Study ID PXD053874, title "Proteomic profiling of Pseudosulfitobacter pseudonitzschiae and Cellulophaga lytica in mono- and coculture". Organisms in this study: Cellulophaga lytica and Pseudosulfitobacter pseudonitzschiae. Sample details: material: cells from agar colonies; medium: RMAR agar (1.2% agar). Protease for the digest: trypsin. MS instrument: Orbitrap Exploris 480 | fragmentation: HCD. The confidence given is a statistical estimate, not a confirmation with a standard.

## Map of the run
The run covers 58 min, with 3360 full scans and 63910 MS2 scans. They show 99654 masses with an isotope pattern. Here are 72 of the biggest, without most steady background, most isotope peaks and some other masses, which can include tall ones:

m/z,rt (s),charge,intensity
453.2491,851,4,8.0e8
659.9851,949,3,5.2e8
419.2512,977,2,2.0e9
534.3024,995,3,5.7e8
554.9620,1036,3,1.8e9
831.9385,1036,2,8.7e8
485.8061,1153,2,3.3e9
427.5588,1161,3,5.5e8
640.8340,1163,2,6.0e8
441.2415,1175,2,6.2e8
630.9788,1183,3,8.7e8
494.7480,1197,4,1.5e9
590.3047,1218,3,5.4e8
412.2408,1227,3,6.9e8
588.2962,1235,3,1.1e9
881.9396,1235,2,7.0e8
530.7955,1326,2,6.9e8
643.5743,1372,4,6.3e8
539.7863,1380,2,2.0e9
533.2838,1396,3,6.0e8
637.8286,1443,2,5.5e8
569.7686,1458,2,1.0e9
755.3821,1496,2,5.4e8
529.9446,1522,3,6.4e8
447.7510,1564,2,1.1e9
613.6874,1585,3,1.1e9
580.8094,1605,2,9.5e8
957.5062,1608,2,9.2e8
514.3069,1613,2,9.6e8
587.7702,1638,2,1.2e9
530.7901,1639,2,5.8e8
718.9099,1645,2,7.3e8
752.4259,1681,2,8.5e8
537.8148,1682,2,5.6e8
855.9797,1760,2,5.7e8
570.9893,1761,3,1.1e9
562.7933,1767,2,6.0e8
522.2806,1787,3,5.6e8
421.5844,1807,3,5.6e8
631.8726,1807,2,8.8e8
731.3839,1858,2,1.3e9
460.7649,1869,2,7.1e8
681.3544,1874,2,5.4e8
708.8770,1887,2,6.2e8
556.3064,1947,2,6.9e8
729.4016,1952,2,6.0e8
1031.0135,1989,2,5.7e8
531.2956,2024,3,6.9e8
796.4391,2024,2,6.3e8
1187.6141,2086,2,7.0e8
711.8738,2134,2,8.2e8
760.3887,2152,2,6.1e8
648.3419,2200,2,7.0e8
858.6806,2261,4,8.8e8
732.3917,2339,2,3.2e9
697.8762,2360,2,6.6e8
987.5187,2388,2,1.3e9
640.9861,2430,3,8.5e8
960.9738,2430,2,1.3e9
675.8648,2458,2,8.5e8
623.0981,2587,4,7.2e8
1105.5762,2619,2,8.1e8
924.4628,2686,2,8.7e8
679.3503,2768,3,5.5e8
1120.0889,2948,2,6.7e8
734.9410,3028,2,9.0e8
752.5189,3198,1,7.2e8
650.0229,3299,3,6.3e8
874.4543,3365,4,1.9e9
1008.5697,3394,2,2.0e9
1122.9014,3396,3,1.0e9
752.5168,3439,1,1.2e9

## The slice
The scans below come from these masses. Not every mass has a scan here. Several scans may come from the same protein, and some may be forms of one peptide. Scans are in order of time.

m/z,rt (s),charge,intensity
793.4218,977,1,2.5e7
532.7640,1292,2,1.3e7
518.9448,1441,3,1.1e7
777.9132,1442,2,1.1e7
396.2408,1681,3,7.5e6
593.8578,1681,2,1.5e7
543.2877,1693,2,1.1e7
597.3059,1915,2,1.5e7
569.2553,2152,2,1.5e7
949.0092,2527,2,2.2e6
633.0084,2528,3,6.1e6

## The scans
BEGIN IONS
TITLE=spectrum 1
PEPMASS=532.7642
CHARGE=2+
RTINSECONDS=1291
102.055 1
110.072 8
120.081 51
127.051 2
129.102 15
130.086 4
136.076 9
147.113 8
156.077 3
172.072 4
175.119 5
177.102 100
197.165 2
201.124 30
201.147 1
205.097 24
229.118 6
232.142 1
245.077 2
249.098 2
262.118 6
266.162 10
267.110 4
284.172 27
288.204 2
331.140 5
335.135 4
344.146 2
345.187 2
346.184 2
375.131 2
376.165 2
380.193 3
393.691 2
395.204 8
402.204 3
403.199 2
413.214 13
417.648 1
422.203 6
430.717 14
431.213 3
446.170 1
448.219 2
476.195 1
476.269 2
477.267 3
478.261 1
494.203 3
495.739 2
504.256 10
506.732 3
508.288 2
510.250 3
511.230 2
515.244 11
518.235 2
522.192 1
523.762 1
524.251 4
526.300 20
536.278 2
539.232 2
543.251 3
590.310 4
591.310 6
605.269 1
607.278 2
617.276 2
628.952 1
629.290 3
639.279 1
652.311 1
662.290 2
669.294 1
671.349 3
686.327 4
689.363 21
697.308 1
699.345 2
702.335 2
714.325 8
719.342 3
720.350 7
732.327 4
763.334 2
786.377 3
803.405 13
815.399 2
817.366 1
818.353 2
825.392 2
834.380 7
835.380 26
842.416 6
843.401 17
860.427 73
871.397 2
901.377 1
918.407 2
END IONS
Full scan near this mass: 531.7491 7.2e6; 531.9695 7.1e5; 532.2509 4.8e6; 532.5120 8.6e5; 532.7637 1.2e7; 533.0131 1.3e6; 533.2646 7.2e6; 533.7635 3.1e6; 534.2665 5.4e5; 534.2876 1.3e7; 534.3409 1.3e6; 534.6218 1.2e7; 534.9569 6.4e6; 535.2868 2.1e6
Peaks accounted for:
y1 147.11
y2 284.17
y3 413.21
y4 526.30
y5 689.36
y5++ 345.19
y6 803.41
y6++ 402.20
y7 860.43
y7++ 430.72
y8++ 504.26
b2 205.10
b3 262.12
b4 376.17
b5 539.23
b6 652.31
b8 918.41
y1-H2O 129.10
y1-NH3 130.09
y2-H2O 266.16
y3-H2O 395.20
y4-H2O 508.29
y5-H2O 671.35
y6-NH3 786.38
y6-NH3++ 393.69
y7-H2O 842.42
y7-NH3 843.40
y7-NH3++ 422.20
y8-NH3++ 495.74
b5-NH3 522.19
b7-H2O 763.33
b8-NH3 901.38
a2 177.10
a5 511.23
precursor-H2O++ 523.76
precursor-NH3++ 524.25
GN internal 172.07
EH-H2O internal 249.10
EH internal 267.11
GNY internal 335.14
LEH internal 380.19
GNYL internal 448.22
imm(E) 102.06
imm(H) 110.07
imm(F) 120.08
imm(Y) 136.08
Leading candidate: GFGNYLEHK, probability 99%
Source protein: Arylsulfatase (Celly_0410, F0RIB9)
Probable co-eluting peptide: DLDENGMIR, 2+, precursor 531.75. Ions: y1 175.12, b2 229.12, y2 288.20, b3 344.15, y4 476.27, y5 590.31, y7 834.38

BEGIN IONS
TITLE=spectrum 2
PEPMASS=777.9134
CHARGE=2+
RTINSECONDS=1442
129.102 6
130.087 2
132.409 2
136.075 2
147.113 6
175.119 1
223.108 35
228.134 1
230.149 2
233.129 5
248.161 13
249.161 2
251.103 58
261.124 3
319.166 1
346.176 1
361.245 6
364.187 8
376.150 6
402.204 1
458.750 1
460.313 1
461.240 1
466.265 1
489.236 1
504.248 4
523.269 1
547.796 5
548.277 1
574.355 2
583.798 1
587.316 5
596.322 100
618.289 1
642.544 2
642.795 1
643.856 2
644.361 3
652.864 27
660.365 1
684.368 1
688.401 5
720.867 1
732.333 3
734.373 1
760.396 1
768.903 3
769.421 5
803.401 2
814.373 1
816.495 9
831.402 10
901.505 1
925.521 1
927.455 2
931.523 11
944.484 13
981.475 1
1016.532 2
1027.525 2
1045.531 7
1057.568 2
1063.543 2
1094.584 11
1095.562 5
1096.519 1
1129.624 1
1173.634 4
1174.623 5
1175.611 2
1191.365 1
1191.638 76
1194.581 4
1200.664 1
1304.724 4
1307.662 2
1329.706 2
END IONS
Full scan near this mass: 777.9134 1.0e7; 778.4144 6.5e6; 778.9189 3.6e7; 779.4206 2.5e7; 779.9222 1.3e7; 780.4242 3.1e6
Peaks accounted for:
y1 147.11
y2 248.16
y3 361.25
y4 460.31
y5 574.36
y6 688.40
y7 816.50
y8 931.52
y8++ 466.27
y9 1094.58
y9++ 547.80
y10 1191.64
y10++ 596.32
y11 1304.72
y11++ 652.86
b2 251.10
b3 364.19
b4 461.24
b8 981.48
b10 1194.58
b11 1307.66
y1-H2O 129.10
y1-NH3 130.09
y2-H2O 230.15
y10-H2O 1173.63
y10-H2O++ 587.32
y11-H2O++ 643.86
b3-H2O 346.18
a2 223.11
precursor-H2O++ 768.90
PY-CO internal 233.13
PY internal 261.12
PYD internal 376.15
LPYD internal 489.24
PYDK internal 504.25
PYDKN internal 618.29
PYDKNN internal 732.33
imm(Y) 136.08
y11-H2O++ iso1 644.36
Leading candidate: SYLPYDKNNVLTK, probability 99%
Source protein: Arylsulfatase (Celly_0410, F0RIB9)

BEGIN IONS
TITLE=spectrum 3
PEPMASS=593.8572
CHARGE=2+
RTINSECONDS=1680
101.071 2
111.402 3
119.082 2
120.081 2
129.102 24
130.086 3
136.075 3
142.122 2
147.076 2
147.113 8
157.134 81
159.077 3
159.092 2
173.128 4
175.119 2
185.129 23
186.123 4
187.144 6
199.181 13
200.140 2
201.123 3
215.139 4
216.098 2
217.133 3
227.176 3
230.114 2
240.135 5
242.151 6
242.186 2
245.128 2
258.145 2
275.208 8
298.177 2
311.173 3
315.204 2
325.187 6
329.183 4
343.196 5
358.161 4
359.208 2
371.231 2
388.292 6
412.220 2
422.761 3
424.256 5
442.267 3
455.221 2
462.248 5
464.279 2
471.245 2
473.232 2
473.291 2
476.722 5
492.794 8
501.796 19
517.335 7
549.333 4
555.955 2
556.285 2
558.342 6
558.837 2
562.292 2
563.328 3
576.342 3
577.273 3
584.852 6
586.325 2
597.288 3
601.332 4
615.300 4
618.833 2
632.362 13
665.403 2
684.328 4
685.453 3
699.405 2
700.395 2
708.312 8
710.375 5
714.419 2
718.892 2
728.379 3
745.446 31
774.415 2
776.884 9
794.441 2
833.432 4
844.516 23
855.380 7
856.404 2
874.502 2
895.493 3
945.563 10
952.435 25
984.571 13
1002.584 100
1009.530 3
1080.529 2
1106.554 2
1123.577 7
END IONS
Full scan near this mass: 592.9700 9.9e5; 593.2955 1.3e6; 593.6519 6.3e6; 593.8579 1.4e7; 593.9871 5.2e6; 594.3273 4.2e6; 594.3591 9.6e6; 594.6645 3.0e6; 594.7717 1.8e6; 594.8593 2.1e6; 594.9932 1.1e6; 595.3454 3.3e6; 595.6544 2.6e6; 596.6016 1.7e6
Peaks accounted for:
y1 147.11
y2 275.21
y3 388.29
y4 517.34
y5 632.36
y6 745.45
y7 844.52
y7++ 422.76
y8 945.56
y9 1002.58
y9++ 501.80
y10++ 558.34
b2 185.13
b3 242.15
b4 343.20
b5 442.27
y1-H2O 129.10
y1-NH3 130.09
y8-H2O++ 464.28
y9-H2O 984.57
y9-H2O++ 492.79
y10-H2O++ 549.33
b4-H2O 325.19
b5-H2O 424.26
a2 157.13
a4 315.20
precursor-H2O++ 584.85
GT internal 159.08
TV-CO internal 173.13
TV internal 201.12
GTV-H2O internal 240.14
LK internal 242.19
GTV internal 258.15
LDE internal 358.16
ELK internal 371.23
LDEL internal 471.25
Leading candidate: AIGTVLDELKK, probability 99%
Source protein: Arylsulfatase (Celly_0410, F0RIB9)

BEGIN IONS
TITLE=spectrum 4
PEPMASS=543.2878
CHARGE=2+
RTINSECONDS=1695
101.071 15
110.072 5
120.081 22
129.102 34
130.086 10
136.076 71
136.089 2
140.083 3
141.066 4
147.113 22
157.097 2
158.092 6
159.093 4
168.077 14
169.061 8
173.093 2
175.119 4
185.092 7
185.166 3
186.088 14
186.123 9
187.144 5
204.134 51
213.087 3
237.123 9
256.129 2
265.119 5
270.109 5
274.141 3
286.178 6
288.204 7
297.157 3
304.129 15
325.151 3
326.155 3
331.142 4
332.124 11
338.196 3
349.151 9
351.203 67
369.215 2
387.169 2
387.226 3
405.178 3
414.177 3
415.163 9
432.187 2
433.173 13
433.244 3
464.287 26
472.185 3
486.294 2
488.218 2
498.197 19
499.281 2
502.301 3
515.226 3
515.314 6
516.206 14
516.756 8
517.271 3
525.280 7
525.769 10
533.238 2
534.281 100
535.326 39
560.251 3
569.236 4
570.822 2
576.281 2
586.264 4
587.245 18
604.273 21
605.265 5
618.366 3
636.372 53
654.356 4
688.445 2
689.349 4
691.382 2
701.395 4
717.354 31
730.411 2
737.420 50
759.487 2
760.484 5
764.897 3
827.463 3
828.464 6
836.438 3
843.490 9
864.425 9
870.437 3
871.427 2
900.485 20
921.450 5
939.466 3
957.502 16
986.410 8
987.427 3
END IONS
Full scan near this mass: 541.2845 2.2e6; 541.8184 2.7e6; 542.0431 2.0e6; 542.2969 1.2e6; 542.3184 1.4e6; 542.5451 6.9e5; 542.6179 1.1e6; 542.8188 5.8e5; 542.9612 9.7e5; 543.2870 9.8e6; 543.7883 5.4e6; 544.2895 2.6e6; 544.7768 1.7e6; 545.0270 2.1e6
Peaks accounted for:
y1 147.11
y2 204.13
y3 351.20
y4 464.29
y5 535.33
y6 636.37
y7 737.42
y7++ 369.22
y8 900.49
y9 957.50
b2 186.09
b3 349.15
b9 939.47
y1-H2O 129.10
y1-NH3 130.09
y2-H2O 186.12
y6-H2O 618.37
b2-H2O 168.08
b2-NH3 169.06
b3-H2O 331.14
b3-NH3 332.12
b4-H2O 432.19
b4-NH3 433.17
b5-H2O 533.24
b6-H2O 604.27
b7-H2O 717.35
b8-H2O 864.43
b9-H2O 921.45
a1 101.07
a2 158.09
precursor-H2O++ 534.28
TA internal 173.09
YT-CO internal 237.12
TTA-H2O internal 256.13
YT internal 265.12
TTA internal 274.14
TAL internal 286.18
TTAL internal 387.23
TALF internal 433.24
imm(F) 120.08
imm(Y) 136.08
Leading candidate: QGYTTALFGK, probability 99%
Source protein: Arylsulfatase (Celly_0410, F0RIB9)

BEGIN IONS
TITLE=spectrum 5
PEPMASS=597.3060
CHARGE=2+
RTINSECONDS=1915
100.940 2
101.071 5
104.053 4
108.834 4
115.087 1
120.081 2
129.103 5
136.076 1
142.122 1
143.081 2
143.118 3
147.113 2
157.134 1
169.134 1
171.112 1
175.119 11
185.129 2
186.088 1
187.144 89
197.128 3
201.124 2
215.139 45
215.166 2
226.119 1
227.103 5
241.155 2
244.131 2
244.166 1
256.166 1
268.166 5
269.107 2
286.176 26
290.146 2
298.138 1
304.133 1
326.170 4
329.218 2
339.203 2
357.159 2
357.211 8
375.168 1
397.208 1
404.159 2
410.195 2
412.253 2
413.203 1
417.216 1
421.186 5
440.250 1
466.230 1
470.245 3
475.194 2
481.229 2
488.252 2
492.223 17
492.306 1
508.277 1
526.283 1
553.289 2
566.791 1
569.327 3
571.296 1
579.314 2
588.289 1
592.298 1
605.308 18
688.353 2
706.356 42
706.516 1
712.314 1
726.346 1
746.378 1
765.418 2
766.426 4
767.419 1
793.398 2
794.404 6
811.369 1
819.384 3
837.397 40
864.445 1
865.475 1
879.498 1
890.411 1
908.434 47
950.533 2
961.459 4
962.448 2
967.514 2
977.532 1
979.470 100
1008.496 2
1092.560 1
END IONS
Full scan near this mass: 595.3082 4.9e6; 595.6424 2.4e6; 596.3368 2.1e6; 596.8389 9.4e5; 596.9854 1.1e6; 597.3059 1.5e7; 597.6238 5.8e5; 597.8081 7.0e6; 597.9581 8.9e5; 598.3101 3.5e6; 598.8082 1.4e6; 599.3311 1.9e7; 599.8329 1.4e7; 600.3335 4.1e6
Peaks accounted for:
y1 175.12
y2 290.15
y3 421.19
y4 492.22
y5 605.31
y6 706.36
y7 837.40
y8 908.43
y9 979.47
y10 1092.56
b2 215.14
b3 286.18
b4 357.21
b5 488.25
y3-NH3 404.16
y4-NH3 475.19
y7-H2O 819.38
y7-H2O++ 410.20
y9-H2O 961.46
y9-NH3 962.45
y9-H2O++ 481.23
b2-H2O 197.13
b3-H2O 268.17
b4-H2O 339.20
b5-H2O 470.25
b6-H2O 571.30
a2 187.14
a4 329.22
AA-CO internal 115.09
AA internal 143.08
LA-CO internal 157.13
LA internal 185.13
LAA internal 256.17
AMT internal 304.13
AAMT internal 375.17
AMTL internal 417.22
imm(M) 104.05
Leading candidate: TLAAMTLAMDR, probability 99%
Source protein: Arylsulfatase (Celly_0410, F0RIB9)

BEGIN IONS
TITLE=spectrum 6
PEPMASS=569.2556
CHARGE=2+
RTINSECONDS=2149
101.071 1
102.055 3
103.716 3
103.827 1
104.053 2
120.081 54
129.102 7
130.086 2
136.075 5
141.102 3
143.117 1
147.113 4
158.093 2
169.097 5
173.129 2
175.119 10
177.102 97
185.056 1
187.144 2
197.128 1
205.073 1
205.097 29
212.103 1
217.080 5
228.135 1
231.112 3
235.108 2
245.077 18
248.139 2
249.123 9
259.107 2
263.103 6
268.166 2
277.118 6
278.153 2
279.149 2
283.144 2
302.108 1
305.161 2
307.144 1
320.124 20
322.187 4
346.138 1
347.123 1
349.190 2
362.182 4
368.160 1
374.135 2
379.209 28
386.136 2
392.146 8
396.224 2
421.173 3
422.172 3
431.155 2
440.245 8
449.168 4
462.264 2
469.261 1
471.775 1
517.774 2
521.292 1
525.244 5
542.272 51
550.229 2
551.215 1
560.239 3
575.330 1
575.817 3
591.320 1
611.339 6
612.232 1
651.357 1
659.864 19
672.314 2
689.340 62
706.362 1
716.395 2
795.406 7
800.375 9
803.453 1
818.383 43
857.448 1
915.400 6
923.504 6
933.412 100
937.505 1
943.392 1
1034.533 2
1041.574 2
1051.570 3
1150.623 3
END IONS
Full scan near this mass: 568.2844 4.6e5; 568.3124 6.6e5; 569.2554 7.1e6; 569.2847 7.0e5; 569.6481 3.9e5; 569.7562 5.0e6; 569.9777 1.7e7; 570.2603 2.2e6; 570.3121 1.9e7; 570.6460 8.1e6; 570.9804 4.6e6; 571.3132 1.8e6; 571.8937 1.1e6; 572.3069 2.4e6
Peaks accounted for:
y1 175.12
y2 322.19
y3 379.21
y4 542.27
y5 689.34
y6 818.38
y7 933.41
b2 205.10
b3 320.12
b4 449.17
y1-NH3 158.09
y2-NH3 305.16
y3-NH3 362.18
y4-NH3 525.24
y5-NH3 672.31
y6-H2O 800.38
y7-H2O 915.40
b4-H2O 431.16
a2 177.10
a4 421.17
DE-CO internal 217.08
FD-CO internal 235.11
DE internal 245.08
FD internal 263.10
FYG internal 368.16
FDE-H2O internal 374.14
FDE internal 392.15
imm(E) 102.06
imm(F) 120.08
imm(Y) 136.08
Leading candidate: GFDEFYGFR, probability 99%
Source protein: Arylsulfatase (Celly_0410, F0RIB9)
Probable co-eluting peptide: EFIPAVQKGFEIAMK, 3+, precursor 569.98. Ions: y1 147.11, b2 277.12, y2 278.15, y3 349.19, y5 591.32, y7 795.41, y8 923.50, y10 1150.62

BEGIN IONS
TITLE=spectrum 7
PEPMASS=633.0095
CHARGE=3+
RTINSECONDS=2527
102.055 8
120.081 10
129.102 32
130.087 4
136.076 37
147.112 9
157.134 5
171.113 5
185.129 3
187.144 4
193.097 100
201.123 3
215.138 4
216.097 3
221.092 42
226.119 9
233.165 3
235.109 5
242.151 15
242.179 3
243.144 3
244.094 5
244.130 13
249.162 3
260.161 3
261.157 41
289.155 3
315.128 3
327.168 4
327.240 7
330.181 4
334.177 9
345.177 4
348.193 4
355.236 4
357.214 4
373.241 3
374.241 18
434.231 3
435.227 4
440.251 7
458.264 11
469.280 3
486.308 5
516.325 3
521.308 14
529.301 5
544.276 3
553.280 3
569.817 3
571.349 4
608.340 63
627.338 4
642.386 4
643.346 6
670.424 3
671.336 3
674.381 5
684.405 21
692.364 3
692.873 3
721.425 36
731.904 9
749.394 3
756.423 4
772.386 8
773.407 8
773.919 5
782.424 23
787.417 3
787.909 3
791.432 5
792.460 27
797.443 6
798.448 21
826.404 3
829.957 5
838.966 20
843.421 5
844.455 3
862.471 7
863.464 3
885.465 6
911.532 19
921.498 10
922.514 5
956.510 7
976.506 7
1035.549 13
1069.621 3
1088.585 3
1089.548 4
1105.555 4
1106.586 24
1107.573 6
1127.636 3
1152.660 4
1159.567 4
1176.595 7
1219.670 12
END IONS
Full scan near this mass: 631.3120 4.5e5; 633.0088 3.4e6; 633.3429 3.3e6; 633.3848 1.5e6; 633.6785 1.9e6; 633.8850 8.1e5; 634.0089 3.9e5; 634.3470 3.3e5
Peaks accounted for:
y1 147.11
y2 261.16
y3 374.24
y4 521.31
y5 608.34
y6 721.43
y7 792.46
y8 921.50
y9 1035.55
y10 1106.59
y11 1219.67
y12++ 674.38
y13++ 731.90
y14++ 782.42
y15++ 838.97
b2 221.09
b3 334.18
b4 435.23
b7 791.43
b8 862.47
b9 976.51
b10 1105.56
b10++ 553.28
b11 1176.60
y1-H2O 129.10
y1-NH3 130.09
y2-H2O 243.14
y2-NH3 244.13
y3-NH3 357.21
y10-H2O 1088.59
y10-NH3 1089.55
y14-NH3++ 773.92
y15-H2O++ 829.96
b8-H2O 844.46
b10-H2O++ 544.28
b11-NH3 1159.57
a2 193.10
precursor-NH3+++ 627.34
LA-CO internal 157.13
LA internal 185.13
LT-CO internal 187.14
IS internal 201.12
LT internal 215.14
NE-CO internal 216.10
SF internal 235.11
NE internal 244.09
ANE internal 315.13
TDK-H2O internal 327.17
ISF-H2O internal 330.18
TDK internal 345.18
ISF internal 348.19
LTDK internal 458.26
imm(E) 102.06
imm(F) 120.08
imm(Y) 136.08
Leading candidate: GYLTDKLANEAISFINK, probability 99%
Source protein: Arylsulfatase (Celly_0410, F0RIB9)

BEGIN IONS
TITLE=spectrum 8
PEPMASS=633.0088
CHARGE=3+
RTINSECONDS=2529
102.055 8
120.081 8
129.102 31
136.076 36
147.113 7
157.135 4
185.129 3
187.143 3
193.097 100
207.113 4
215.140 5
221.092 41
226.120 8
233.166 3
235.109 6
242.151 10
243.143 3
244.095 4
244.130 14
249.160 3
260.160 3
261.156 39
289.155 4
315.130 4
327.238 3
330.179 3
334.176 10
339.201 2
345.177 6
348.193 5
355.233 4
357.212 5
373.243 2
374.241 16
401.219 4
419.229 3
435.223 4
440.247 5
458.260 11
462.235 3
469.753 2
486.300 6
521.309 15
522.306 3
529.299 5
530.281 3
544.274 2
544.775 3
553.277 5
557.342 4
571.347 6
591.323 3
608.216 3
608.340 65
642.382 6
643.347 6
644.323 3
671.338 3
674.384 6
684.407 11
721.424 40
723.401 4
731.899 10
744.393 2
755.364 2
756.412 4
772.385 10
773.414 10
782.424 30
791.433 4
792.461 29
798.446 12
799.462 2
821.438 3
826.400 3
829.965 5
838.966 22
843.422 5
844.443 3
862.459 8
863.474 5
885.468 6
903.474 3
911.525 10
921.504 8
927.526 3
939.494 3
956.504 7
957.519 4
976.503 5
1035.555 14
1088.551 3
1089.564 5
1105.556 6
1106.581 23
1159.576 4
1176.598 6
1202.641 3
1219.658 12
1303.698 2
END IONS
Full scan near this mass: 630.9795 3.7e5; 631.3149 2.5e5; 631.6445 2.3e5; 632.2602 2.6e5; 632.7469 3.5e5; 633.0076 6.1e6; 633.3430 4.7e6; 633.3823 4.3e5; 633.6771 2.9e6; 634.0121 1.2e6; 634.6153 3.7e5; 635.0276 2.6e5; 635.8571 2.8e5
Same precursor as scan 7 and at about the same time. The peaks in common include scan 7's y8, y9, y10, y11, y12++, y13++, y14++ and y15++.
Peaks accounted for:
y1 147.11
y2 261.16
y3 374.24
y4 521.31
y5 608.34
y6 721.42
y7 792.46
y8 921.50
y9 1035.56
y10 1106.58
y11 1219.66
y12++ 674.38
y13++ 731.90
y14++ 782.42
y15++ 838.97
b2 221.09
b3 334.18
b4 435.22
b7 791.43
b8 862.46
b9 976.50
b10 1105.56
b10++ 553.28
b11 1176.60
y1-H2O 129.10
y2-NH3 244.13
y3-NH3 357.21
y10-NH3 1089.56
y11-NH3 1202.64
y15-H2O++ 829.97
b7-H2O 773.41
b10-H2O++ 544.27
b11-NH3 1159.58
a2 193.10
LA-CO internal 157.14
LA internal 185.13
LT-CO internal 187.14
SF-CO internal 207.11
LT internal 215.14
SF internal 235.11
NE internal 244.10
ANE internal 315.13
ISF-H2O internal 330.18
TDK internal 345.18
ISF internal 348.19
AISF internal 419.23
LTDK internal 458.26
SFIN internal 462.24
imm(E) 102.06
imm(F) 120.08
imm(Y) 136.08
b10-H2O++ iso1 544.78
Leading candidate: GYLTDKLANEAISFINK, probability 99%
Source protein: Arylsulfatase (Celly_0410, F0RIB9)

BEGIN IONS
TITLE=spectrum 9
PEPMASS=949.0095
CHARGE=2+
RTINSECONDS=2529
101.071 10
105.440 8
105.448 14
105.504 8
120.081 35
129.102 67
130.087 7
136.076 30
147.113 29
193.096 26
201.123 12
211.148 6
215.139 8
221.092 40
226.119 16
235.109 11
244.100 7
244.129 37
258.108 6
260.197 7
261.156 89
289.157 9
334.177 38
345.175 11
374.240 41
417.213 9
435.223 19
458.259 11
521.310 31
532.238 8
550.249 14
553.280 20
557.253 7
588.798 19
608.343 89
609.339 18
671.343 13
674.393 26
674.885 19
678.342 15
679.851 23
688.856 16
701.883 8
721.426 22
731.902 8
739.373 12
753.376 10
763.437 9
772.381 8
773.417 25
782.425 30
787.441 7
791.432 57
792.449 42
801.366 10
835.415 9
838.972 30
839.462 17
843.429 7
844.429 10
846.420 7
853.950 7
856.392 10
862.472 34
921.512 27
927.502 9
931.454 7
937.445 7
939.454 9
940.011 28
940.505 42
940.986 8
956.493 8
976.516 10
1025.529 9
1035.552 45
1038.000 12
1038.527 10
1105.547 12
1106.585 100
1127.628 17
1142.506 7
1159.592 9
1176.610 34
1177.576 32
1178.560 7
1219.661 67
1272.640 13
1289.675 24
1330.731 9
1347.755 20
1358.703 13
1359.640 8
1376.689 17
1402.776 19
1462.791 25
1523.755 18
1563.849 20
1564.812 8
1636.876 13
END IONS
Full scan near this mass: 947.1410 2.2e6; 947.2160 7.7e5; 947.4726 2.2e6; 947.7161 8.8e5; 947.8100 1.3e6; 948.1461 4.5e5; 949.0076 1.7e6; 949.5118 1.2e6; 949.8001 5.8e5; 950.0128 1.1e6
Same neutral mass as scan 8, in a different charge state and at about the same time. Recurring here: that scan's y8, y9, y10, y11, y12++, y13++, y14++ and y15++.
Peaks accounted for:
y1 147.11
y2 261.16
y3 374.24
y4 521.31
y5 608.34
y6 721.43
y7 792.45
y8 921.51
y9 1035.55
y10 1106.59
y11 1219.66
y12 1347.76
y12++ 674.39
y13 1462.79
y13++ 731.90
y14 1563.85
y14++ 782.43
y15++ 838.97
b2 221.09
b3 334.18
b4 435.22
b5 550.25
b6 678.34
b7 791.43
b8 862.47
b9 976.52
b10 1105.55
b10++ 553.28
b11 1176.61
b11++ 588.80
b12 1289.68
b13 1376.69
b13++ 688.86
b14 1523.76
b15 1636.88
y1-H2O 129.10
y1-NH3 130.09
y2-NH3 244.13
y12-NH3 1330.73
b4-H2O 417.21
b5-H2O 532.24
b7-H2O 773.42
b12-NH3 1272.64
b13-H2O 1358.70
b13-H2O++ 679.85
b14-H2O++ 753.38
a2 193.10
a7 763.44
precursor-H2O++ 940.01
precursor-NH3++ 940.51
IS internal 201.12
LT internal 215.14
SF internal 235.11
TDK internal 345.18
LTDK internal 458.26
imm(F) 120.08
imm(Y) 136.08
Leading candidate: GYLTDKLANEAISFINK, probability 99%
Source protein: Arylsulfatase (Celly_0410, F0RIB9)

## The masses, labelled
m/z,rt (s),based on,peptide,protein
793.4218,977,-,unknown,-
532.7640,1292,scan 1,GFGNYLEHK,Arylsulfatase (F0RIB9)
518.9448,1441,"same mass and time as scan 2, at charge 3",SYLPYDKNNVLTK,Arylsulfatase (F0RIB9)
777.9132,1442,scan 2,SYLPYDKNNVLTK,Arylsulfatase (F0RIB9)
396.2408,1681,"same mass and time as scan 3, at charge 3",AIGTVLDELKK,Arylsulfatase (F0RIB9)
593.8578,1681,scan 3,AIGTVLDELKK,Arylsulfatase (F0RIB9)
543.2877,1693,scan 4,QGYTTALFGK,Arylsulfatase (F0RIB9)
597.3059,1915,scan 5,TLAAMTLAMDR,Arylsulfatase (F0RIB9)
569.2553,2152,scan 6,GFDEFYGFR,Arylsulfatase (F0RIB9)
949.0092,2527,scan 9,GYLTDKLANEAISFINK,Arylsulfatase (F0RIB9)
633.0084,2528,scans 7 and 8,GYLTDKLANEAISFINK,Arylsulfatase (F0RIB9)

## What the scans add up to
- Scans 1, 2, 3, 4, 5, 6, 7, 8 and 9: 7 peptides of Arylsulfatase (Celly_0410, F0RIB9). These scans cover residues 128-137, 152-160, 165-177, 185-210 and 248-269 of its 466 residues.